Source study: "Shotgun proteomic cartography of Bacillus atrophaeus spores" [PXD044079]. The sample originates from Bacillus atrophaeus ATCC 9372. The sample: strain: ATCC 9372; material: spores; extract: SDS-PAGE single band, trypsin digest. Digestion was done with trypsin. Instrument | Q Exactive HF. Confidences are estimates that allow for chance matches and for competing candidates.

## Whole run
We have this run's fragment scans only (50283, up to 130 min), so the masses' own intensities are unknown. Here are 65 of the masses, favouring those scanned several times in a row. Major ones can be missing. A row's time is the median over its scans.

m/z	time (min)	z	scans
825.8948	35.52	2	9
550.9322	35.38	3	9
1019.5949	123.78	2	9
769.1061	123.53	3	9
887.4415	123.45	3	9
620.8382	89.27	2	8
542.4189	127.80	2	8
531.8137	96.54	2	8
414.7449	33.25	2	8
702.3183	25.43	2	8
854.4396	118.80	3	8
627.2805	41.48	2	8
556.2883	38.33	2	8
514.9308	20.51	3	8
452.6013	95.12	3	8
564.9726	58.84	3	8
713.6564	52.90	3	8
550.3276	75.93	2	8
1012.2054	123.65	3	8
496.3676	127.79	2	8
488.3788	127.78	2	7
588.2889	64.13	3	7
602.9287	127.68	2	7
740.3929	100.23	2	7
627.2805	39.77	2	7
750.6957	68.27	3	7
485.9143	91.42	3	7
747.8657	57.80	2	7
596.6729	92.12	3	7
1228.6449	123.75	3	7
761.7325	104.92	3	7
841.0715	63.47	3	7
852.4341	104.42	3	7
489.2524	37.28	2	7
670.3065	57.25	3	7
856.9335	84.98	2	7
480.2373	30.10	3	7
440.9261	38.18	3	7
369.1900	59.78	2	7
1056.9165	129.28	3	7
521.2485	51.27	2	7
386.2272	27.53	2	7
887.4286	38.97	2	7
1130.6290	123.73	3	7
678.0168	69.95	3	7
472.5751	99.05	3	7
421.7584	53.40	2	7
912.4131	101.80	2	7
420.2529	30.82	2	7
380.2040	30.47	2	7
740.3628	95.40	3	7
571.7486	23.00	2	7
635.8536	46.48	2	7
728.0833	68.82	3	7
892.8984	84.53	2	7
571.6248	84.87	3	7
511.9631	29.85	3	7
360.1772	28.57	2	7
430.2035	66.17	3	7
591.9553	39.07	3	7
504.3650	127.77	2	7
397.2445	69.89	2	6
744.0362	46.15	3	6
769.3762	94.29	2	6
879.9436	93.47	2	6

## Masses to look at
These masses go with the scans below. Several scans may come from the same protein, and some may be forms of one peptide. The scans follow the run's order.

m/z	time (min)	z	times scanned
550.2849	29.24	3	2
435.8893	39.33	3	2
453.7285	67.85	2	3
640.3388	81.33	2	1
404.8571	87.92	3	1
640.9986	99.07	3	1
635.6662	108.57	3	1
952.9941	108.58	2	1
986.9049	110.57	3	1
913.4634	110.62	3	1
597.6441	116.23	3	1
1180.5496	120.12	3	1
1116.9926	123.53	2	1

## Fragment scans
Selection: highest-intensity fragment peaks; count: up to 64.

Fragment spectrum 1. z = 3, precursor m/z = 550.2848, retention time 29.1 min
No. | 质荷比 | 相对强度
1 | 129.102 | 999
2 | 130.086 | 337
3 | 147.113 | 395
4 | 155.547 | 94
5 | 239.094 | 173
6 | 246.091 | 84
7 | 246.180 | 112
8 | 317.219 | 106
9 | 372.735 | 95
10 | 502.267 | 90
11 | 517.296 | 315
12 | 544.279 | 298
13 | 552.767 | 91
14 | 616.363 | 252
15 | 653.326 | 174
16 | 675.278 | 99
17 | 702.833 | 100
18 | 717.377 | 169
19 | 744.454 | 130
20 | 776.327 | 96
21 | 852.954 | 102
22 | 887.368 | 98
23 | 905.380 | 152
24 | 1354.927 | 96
Peaks accounted for:
ion	m/z
y1-H2O	129.102
y1-NH3	130.086
y1	147.113
y2	246.180
y3	317.219
y7 2+	372.735
y14 3+	502.267
y5	517.296
prec-H2O 3+	544.279
y6	616.363
y12 2+	653.326
y13 2+	717.377
y7	744.454
b8	776.327
b9-H2O	887.368
b9	905.380
Proposed peptide: GSAKSDETEKVAEAVK (confidence 0.99)
Protein: Phosphate acetyltransferase (eutD, A0ABM5M2B2)

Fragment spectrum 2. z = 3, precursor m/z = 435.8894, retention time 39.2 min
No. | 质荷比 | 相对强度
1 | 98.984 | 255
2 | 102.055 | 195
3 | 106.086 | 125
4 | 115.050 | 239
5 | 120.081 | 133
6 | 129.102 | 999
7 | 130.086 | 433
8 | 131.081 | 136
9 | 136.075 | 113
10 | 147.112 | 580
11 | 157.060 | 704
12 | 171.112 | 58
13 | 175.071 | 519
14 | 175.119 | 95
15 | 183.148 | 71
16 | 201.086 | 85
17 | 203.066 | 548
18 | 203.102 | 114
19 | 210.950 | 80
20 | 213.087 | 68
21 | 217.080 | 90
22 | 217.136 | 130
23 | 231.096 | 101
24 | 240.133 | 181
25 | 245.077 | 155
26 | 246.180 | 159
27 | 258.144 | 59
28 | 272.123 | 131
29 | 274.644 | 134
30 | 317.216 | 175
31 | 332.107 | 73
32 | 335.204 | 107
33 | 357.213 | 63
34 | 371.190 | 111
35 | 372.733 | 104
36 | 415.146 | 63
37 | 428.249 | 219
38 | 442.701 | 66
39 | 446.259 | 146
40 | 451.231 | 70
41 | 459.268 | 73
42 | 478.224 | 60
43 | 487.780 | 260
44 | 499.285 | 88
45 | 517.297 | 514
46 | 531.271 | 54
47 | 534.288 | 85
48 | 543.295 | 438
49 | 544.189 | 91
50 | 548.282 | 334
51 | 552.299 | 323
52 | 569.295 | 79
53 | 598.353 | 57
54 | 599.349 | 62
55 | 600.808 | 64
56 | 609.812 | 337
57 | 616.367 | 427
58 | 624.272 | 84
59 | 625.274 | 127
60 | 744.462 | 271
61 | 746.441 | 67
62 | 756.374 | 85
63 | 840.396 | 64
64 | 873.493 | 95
Compared with scan 1, the neutral mass is about 343.19 Da lighter. Shared peaks include scan 1's y1, y2, y3, y5, y6, y7 and y7 2+.
Peaks accounted for:
ion	m/z
Imm-E	102.055
y1-H2O	129.102
y1-NH3	130.086
y1	147.112
VA internal	171.112
a2	175.071
AE internal	201.086
b2	203.066
ET-CO internal	203.102
ET-H2O internal	213.087
DE-CO internal	217.080
ET internal	231.096
EK-H2O internal	240.133
DE internal	245.077
y2	246.180
EK internal	258.144
AEA internal	272.123
y3	317.216
b3	332.107
EKV internal	357.213
VAEA internal	371.190
y7 2+	372.733
b4-H2O	415.146
y4-H2O	428.249
y4	446.259
y9 2+	487.780
y5-H2O	499.285
y5	517.297
y10-H2O 2+	543.295
b5-H2O	544.189
y10 2+	552.299
y6-H2O	598.353
y11-H2O 2+	600.808
y11 2+	609.812
y6	616.367
y7	744.462
y8	873.493
Proposed peptide: SDETEKVAEAVK (confidence 0.99)
Protein: Phosphate acetyltransferase (eutD, A0ABM5M2B2)

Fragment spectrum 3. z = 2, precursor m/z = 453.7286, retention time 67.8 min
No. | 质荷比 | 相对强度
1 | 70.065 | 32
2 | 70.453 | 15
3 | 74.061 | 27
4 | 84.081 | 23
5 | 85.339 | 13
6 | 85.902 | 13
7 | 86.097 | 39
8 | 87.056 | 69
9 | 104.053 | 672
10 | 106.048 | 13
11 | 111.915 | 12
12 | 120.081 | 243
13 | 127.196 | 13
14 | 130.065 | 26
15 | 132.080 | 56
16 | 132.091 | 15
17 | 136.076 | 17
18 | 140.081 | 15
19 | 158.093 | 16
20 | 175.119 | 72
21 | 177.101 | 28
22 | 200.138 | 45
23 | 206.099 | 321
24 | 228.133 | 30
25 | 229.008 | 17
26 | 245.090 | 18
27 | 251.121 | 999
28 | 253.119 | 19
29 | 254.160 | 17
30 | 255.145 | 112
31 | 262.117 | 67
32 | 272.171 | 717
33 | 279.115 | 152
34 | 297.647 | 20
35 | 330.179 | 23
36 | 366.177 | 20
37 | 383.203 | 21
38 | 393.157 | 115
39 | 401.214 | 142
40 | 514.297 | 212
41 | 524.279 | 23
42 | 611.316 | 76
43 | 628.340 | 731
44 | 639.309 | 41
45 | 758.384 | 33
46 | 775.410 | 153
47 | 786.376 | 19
Peaks accounted for:
ion	m/z
Imm-P	70.065
Imm-L/I	86.097
Imm-N	87.056
Imm-M	104.053
Imm-F	120.081
y1-NH3	158.093
y1	175.119
NI-CO internal	200.138
NI internal	228.133
a2	251.121
y2-H2O	254.160
y2-NH3	255.145
FN internal	262.117
y2	272.171
b2	279.115
y3-H2O	383.203
b3	393.157
y3	401.214
y4	514.297
y5-NH3	611.316
y5	628.340
y6-NH3	758.384
y6	775.410
Proposed peptide: MFNIEPR (confidence 0.99)
Protein: Phosphate acetyltransferase (eutD, A0ABM5M2B2)

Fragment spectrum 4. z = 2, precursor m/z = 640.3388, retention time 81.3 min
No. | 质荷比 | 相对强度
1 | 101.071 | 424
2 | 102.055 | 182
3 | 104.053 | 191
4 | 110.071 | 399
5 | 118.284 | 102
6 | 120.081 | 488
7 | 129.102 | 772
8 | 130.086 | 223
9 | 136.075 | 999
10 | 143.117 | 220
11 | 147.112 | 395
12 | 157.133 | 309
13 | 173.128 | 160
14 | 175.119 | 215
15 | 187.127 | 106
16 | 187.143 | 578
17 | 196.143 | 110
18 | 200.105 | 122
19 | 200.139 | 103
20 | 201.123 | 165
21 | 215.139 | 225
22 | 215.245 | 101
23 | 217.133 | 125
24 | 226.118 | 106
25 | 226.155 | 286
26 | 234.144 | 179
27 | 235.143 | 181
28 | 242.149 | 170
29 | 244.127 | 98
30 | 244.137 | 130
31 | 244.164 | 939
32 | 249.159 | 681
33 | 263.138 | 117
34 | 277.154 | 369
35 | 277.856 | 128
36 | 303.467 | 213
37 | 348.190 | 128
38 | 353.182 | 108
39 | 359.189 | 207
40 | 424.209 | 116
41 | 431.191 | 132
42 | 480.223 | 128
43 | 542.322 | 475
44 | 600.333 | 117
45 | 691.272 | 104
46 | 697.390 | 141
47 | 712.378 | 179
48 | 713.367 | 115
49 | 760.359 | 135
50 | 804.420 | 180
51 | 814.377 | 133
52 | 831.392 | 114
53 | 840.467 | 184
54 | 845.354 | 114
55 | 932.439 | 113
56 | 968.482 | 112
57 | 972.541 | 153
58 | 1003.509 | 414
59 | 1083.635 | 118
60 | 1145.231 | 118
Peaks accounted for:
ion	m/z
Imm-Q	101.071
Imm-F	120.081
y1-H2O	129.102
y1-NH3	130.086
Imm-Y	136.075
y1	147.112
y2-H2O	226.155
y2	244.164
a2	249.159
b2	277.154
b3	348.190
y3	359.189
y5	600.333
y7	804.420
y9	1003.509
Proposed peptide: LYAQGFQLDPK (confidence 0.99)
Protein: Bacitracin synthetase 1 (BATR1942_19605, A0ABN3ZM13)

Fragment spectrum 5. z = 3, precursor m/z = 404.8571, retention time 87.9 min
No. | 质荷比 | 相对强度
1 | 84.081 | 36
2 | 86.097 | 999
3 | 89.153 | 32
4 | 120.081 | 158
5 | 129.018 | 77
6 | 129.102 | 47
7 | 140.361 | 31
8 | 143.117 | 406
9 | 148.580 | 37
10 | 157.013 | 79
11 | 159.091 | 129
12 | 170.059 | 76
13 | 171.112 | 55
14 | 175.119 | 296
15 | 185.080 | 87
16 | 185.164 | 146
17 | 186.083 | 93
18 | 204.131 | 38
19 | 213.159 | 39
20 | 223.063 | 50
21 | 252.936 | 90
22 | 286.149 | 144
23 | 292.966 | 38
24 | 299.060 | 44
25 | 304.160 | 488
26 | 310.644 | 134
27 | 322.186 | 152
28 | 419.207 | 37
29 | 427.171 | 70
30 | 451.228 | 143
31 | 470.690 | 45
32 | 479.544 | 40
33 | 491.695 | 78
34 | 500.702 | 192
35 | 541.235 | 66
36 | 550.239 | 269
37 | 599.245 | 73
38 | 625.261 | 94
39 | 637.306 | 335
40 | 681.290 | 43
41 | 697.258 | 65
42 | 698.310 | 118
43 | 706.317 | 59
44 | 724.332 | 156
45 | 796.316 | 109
Peaks accounted for:
ion	m/z
Imm-L/I	86.097
Imm-F	120.081
GL-CO internal	143.117
GL internal	171.112
y1	175.119
a2	185.164
b2	213.159
y2-H2O	286.149
y2	304.160
y7 2+	427.171
y8-H2O 2+	491.695
y8 2+	500.702
y9-H2O 2+	541.235
y9 2+	550.239
b6	681.290
Proposed peptide: IVFPEGLDER with a calcium ion in place of two protons (+37.947 Da); the site is not settled (confidence 0.90)
Protein: Phosphate acetyltransferase (eutD, A0ABM5M2B2)

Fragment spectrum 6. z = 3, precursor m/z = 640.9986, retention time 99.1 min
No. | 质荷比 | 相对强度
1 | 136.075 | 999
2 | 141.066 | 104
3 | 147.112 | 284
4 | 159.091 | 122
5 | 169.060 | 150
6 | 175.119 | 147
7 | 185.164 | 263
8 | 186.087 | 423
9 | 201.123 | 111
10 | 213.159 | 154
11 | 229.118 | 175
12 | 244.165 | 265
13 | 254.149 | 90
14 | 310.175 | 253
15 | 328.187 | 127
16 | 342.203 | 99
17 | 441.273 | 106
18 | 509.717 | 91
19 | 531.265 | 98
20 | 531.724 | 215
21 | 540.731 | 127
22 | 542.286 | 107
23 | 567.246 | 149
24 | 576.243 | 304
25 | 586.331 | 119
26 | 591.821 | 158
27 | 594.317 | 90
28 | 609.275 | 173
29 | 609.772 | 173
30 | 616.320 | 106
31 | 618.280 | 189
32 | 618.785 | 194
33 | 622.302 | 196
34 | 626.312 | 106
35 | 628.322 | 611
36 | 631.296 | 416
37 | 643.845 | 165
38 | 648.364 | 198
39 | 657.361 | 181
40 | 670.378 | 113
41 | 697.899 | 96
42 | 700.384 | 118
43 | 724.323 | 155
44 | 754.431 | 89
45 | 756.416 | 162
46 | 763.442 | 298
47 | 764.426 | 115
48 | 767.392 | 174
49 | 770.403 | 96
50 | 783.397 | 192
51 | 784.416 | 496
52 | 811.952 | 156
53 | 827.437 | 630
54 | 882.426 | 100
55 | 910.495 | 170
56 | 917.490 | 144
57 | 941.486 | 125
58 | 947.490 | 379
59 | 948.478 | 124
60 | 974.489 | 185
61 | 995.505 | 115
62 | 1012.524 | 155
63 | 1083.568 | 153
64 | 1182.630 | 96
Peaks accounted for:
ion	m/z
Imm-Y	136.075
y1	147.112
y2	310.175
LLD internal	342.203
y10 2+	626.312
b6	670.378
b7-NH3	767.392
y6	770.403
b7	784.416
y7	827.437
y8-CH4SO	910.495
b8	947.490
y8	974.489
Proposed peptide: KALLDENYFGTM[Oxidation]LVYK (confidence 0.90)
Protein: Phosphate acetyltransferase (eutD, A0ABM5M2B2)
Probable second peptide in the scan: ANLDLVLVAANAKPPVC[Carbamidomethyl]R, charge 3, m/z 641.03; its peaks: y1 175.119, b2 186.087, y5 628.322, y6 756.416, y10 1083.568, y11 1182.630

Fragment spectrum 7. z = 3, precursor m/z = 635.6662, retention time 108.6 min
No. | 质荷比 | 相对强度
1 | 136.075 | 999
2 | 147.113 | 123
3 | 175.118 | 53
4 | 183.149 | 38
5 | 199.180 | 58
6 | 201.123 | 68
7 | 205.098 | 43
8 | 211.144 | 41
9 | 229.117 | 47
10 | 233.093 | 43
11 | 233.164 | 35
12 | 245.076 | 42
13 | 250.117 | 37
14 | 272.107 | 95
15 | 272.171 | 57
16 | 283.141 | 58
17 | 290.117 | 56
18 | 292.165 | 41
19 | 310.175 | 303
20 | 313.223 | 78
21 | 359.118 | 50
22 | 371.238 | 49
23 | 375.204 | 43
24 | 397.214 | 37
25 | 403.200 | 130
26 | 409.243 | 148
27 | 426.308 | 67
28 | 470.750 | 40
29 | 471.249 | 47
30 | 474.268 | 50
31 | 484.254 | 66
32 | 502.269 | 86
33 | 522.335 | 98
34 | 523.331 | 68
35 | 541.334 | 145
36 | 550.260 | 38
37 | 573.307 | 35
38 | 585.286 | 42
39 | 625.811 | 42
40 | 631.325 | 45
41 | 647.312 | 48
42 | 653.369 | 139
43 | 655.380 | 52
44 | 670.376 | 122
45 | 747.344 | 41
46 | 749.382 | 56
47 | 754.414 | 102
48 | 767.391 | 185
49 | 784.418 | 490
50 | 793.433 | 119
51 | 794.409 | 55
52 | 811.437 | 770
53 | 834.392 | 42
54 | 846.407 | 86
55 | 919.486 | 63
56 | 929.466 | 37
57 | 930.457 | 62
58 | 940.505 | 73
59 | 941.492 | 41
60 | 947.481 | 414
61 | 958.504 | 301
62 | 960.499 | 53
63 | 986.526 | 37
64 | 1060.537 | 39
Against scan 6, this peptide measures about 16.00 Da lighter. The peaks in common include scan 6's b6, b7, b8, y1 and y2. Shifted by that mass: scan 6's y6 to 754.414, y7 to 811.437, y8 to 958.504.
Peaks accounted for:
ion	m/z
Imm-Y	136.075
y1	147.113
LD-CO internal	201.123
FG internal	205.098
LD internal	229.117
TM internal	233.093
DE internal	245.076
GTM-H2O internal	272.107
GTM internal	290.117
y2-H2O	292.165
y2	310.175
b3	313.223
DEN internal	359.118
y7-H2O 2+	397.214
GTML internal	403.200
y3	409.243
b4	426.308
y8-H2O 2+	470.750
y8-H2O 2+ isotope	471.249
b5	541.334
y5	653.369
b6	670.376
y6	754.414
b7-NH3	767.391
b7	784.418
y7-H2O	793.433
y7-NH3	794.409
y7	811.437
a8	919.486
b8-H2O	929.466
b8-NH3	930.457
b8	947.481
y8	958.504
Proposed peptide: KALLDENYFGTMLVYK (confidence 0.99)
Protein: Phosphate acetyltransferase (eutD, A0ABM5M2B2)

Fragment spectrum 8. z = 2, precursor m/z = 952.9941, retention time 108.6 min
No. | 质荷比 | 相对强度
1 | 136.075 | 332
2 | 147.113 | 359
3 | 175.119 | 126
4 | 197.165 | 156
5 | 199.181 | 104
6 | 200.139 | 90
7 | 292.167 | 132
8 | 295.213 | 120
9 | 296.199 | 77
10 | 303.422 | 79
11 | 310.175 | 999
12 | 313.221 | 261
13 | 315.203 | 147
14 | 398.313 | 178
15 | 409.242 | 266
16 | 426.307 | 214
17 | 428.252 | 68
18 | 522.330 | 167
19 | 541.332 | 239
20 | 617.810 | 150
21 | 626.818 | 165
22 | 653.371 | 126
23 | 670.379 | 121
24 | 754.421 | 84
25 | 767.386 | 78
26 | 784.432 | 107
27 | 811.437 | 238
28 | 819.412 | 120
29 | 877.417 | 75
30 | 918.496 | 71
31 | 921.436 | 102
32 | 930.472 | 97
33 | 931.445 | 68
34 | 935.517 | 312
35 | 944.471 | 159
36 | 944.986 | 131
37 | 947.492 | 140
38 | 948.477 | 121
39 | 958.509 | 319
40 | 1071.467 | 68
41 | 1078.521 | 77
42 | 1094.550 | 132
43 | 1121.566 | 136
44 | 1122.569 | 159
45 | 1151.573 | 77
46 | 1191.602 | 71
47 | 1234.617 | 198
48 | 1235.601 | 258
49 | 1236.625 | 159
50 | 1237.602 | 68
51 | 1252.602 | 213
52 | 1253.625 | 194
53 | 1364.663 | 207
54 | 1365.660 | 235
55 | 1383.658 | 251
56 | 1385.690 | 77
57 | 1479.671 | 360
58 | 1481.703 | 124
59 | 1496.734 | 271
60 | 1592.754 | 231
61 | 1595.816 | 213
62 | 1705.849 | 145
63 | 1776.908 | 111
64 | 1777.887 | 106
Same neutral mass as scan 7, at another charge and at about the same time. Recurring here: scan 7's b8, y1, y2, y3, y5, y6, y7 and y8.
Peaks accounted for:
ion	m/z
Imm-Y	136.075
y1	147.113
b2	200.139
y2-H2O	292.167
b3-H2O	295.213
b3-NH3	296.199
y2	310.175
b3	313.221
a4	398.313
y3	409.242
b4	426.307
y4	522.330
b5	541.332
b11-H2O 2+	617.810
b11 2+	626.818
y5	653.371
b6	670.379
y6	754.421
b7-NH3	767.386
b7	784.432
y7	811.437
b8-NH3	930.472
prec-NH3 2+	944.471
b8	947.492
y8	958.509
b9	1094.550
y9	1121.566
y9 isotope	1122.569
b10	1151.573
b11-H2O	1234.617
y10	1235.601
b11	1252.602
y11	1364.663
b12-H2O	1365.660
b12	1383.658
y12	1479.671
b13	1496.734
y13	1592.754
b14	1595.816
y14	1705.849
y15	1776.908
Proposed peptide: KALLDENYFGTMLVYK (confidence 0.99)
Protein: Phosphate acetyltransferase (eutD, A0ABM5M2B2)

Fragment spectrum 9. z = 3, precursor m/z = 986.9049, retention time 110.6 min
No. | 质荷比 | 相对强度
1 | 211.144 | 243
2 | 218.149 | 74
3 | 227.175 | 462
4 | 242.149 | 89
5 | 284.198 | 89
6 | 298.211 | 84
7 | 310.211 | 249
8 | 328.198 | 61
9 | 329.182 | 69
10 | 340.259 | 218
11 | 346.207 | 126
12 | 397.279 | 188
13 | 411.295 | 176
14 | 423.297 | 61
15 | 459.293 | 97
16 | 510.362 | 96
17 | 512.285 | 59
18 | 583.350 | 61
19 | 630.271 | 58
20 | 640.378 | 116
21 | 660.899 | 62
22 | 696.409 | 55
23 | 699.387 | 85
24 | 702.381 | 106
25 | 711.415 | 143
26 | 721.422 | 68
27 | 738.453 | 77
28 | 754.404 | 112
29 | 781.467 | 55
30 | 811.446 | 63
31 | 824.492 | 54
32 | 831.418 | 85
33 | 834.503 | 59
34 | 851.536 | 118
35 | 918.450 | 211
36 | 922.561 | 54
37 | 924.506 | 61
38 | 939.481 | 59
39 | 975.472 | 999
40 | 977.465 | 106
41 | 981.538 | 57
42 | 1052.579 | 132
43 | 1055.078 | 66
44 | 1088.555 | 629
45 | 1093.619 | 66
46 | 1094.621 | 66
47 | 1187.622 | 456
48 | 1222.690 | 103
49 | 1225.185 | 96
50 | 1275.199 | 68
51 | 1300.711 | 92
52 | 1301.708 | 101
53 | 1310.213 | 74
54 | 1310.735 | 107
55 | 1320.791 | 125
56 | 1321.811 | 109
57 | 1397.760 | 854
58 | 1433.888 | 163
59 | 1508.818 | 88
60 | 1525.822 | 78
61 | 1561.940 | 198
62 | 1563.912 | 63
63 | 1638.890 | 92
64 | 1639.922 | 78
Peaks accounted for:
ion	m/z
PI internal	211.144
y2	218.149
b2	227.175
LQ internal	242.149
IAV internal	284.198
LIA internal	298.211
PIV internal	310.211
y3-H2O	328.198
y3-NH3	329.182
b3	340.259
y3	346.207
LIAV internal	397.279
b4	411.295
PIVI internal	423.297
y4	459.293
b5	510.362
b13 2+	660.899
y13 2+	699.387
y6	702.381
b7-NH3	721.422
b7	738.453
y14-H2O 2+	754.404
b15 2+	781.467
y15-NH3 2+	811.446
y7	831.418
b8-NH3	834.503
b8	851.536
y8	918.450
b9	922.561
y9	975.472
y18-H2O 2+	981.538
y10	1088.555
b11	1093.619
b11 isotope	1094.621
y11	1187.622
y23 2+	1225.185
y12	1300.711
y25-NH3 2+	1301.708
y25 2+	1310.213
b13	1320.791
y13	1397.760
b14	1433.888
y14-NH3	1508.818
y14	1525.822
b15	1561.940
y15	1638.890
Proposed peptide: ILIAVNNLAGNKVLQPIVIGSENEIQAK (confidence 0.99)
Protein: Phosphate acetyltransferase (eutD, A0ABM5M2B2)

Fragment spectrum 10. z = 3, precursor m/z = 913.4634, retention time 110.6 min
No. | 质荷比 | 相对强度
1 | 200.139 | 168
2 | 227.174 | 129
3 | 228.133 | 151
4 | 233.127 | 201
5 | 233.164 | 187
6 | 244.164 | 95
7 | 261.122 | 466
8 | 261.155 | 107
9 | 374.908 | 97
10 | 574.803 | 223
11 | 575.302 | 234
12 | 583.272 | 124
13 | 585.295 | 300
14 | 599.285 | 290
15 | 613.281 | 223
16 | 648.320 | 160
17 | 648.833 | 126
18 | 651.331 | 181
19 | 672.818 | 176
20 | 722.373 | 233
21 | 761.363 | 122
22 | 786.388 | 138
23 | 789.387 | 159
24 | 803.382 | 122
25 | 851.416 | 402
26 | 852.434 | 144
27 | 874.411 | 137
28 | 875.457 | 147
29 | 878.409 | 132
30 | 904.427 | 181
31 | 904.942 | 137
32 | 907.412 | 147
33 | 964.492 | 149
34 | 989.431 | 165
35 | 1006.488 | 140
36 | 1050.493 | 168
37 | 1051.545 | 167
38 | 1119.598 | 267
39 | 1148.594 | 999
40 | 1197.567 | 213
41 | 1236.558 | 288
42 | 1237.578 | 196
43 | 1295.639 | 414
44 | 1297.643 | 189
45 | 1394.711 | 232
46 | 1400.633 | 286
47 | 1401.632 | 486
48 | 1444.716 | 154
Peaks accounted for:
ion	m/z
y11 2+	574.803
y11 2+ isotope	575.302
b12 2+	599.285
b6	613.281
y12 2+	648.320
y6	651.331
b13 2+	672.818
y7	722.373
y8	851.416
y17-NH3 2+	904.942
y9	964.492
y10	1051.545
y11	1148.594
b12	1197.567
y12	1295.639
y13	1394.711
Proposed peptide: APDSEIKGDANVFVFPSLEAGNIGYK (confidence 0.90)
Protein: Phosphate acetyltransferase (eutD, A0ABM5M2B2)

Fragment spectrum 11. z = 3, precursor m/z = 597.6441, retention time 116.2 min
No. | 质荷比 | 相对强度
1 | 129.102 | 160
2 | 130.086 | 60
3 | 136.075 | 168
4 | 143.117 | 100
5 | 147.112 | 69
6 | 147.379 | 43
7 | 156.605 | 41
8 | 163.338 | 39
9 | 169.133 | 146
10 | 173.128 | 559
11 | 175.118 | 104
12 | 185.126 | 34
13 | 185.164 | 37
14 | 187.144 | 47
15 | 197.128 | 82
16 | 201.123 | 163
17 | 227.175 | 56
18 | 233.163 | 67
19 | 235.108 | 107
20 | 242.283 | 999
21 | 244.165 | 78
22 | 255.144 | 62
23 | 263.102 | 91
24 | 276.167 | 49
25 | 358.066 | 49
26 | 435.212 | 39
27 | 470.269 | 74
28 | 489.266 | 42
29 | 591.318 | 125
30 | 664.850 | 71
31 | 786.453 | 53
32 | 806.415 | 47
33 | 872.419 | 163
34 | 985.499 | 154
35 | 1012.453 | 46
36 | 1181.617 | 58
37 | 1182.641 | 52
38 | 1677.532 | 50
Peaks accounted for:
ion	m/z
y1-H2O	129.102
y1-NH3	130.086
y1	147.112
a2	173.128
b2	201.123
y5-H2O 2+	276.167
y4	470.269
y11 2+	591.318
y12 2+	664.850
b7	806.415
y8	872.419
y9	985.499
y11	1181.617
Proposed peptide: SLFDFPVLGDMVHSVK (confidence 0.90)
Protein: Bacitracin synthetase 1 (BATR1942_19605, A0ABN3ZM13)

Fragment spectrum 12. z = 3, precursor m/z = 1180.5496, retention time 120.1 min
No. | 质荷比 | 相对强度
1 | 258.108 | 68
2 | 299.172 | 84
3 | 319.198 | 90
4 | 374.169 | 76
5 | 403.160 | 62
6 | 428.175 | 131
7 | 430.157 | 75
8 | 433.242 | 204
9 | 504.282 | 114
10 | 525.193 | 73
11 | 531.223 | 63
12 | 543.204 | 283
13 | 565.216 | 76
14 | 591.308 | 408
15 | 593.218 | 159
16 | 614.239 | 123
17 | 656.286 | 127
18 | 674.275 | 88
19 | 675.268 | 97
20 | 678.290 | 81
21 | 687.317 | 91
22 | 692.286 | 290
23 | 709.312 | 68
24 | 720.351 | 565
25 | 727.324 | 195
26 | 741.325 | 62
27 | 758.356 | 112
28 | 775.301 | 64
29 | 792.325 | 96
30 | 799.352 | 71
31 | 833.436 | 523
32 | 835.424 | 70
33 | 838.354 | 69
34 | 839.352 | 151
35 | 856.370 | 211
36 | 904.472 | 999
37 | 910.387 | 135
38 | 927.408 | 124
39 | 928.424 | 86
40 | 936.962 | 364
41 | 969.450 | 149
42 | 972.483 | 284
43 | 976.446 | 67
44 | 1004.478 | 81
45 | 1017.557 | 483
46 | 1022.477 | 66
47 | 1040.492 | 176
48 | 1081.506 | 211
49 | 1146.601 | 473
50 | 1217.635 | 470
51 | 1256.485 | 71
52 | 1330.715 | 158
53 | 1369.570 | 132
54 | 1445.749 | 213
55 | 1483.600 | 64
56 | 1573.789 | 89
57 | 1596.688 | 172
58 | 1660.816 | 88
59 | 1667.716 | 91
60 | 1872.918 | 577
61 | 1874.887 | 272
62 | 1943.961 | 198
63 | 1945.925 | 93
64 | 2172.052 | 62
Peaks accounted for:
ion	m/z
EQ internal	258.108
AIN internal	299.172
y3	319.198
SANT internal	374.169
PDSQ internal	428.175
b4	430.157
y4	433.242
y5	504.282
PDSQD internal	543.204
y6	591.308
b5	593.218
PDSQDL internal	656.286
b6-H2O	674.275
b6-NH3	675.268
b6	692.286
y7	720.351
y8	833.436
b7	839.352
y9	904.472
b8	910.387
y18 2+	936.962
y19 2+	972.483
y10	1017.557
y11	1146.601
y12	1217.635
b11	1256.485
y13	1330.715
b12	1369.570
y14	1445.749
b13	1483.600
y15	1573.789
b14	1596.688
y16	1660.816
b15	1667.716
y18	1872.918
y19	1943.961
Proposed peptide: GDEQYVFADC[Carbamidomethyl]AINIAPDSQDLAEIAIESANTAK (confidence 0.99)
Protein: Phosphate acetyltransferase (eutD, A0ABM5M2B2)

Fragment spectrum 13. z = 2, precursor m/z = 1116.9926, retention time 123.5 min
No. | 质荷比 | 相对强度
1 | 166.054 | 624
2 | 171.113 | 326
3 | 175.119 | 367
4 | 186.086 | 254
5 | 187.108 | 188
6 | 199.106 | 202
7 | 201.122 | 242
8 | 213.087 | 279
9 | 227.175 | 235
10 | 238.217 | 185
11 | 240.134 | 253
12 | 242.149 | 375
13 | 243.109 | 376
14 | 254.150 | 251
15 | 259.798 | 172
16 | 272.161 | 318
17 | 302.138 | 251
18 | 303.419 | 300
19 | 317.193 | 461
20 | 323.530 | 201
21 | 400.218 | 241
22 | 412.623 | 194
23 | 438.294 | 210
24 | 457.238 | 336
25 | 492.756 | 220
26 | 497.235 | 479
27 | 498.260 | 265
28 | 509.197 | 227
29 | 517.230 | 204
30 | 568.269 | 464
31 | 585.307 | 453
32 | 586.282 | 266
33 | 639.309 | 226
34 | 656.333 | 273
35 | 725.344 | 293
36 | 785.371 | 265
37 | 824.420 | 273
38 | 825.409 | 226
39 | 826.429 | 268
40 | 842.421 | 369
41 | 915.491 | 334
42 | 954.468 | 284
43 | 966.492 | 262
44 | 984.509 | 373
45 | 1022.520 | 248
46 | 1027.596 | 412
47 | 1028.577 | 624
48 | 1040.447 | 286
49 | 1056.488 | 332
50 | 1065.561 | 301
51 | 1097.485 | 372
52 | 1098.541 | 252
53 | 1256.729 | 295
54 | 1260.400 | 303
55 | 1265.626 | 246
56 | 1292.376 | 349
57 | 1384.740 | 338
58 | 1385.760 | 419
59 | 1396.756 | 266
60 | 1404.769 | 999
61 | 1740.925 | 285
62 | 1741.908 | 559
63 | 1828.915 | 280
Peaks accounted for: none made
Proposed peptide: unknown

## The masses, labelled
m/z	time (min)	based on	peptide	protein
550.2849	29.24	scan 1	GSAKSDETEKVAEAVK	eutD
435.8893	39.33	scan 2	SDETEKVAEAVK	eutD
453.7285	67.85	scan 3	MFNIEPR	eutD
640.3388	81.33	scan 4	LYAQGFQLDPK	Bacitracin synthetase 1 (A0ABN3ZM13)
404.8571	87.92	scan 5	IVFPEGLDER and a calcium ion in place of two protons (+37.947 Da), position not fixed by the fragments	eutD
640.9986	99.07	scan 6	KALLDENYFGTM[Oxidation]LVYK	eutD
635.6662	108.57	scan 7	KALLDENYFGTMLVYK	eutD
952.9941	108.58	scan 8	KALLDENYFGTMLVYK	eutD
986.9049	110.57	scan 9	ILIAVNNLAGNKVLQPIVIGSENEIQAK	eutD
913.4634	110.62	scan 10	APDSEIKGDANVFVFPSLEAGNIGYK	eutD
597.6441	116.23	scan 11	SLFDFPVLGDMVHSVK	Bacitracin synthetase 1 (A0ABN3ZM13)
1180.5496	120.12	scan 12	GDEQYVFADC[Carbamidomethyl]AINIAPDSQDLAEIAIESANTAK	eutD
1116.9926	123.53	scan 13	no label	-

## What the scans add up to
- Scans 1, 2, 3, 5, 6, 7, 8, 9, 10 and 12: 8 peptides of Phosphate acetyltransferase (eutD, A0ABM5M2B2). These scans cover residues 19-56, 100-115, 158-197, 207-222 and 252-277 of its 323 residues.
- Scans 4 and 11: 2 peptides of Bacitracin synthetase 1 (BATR1942_19605, A0ABN3ZM13). These scans cover residues 1829-1855 of its 2336 residues.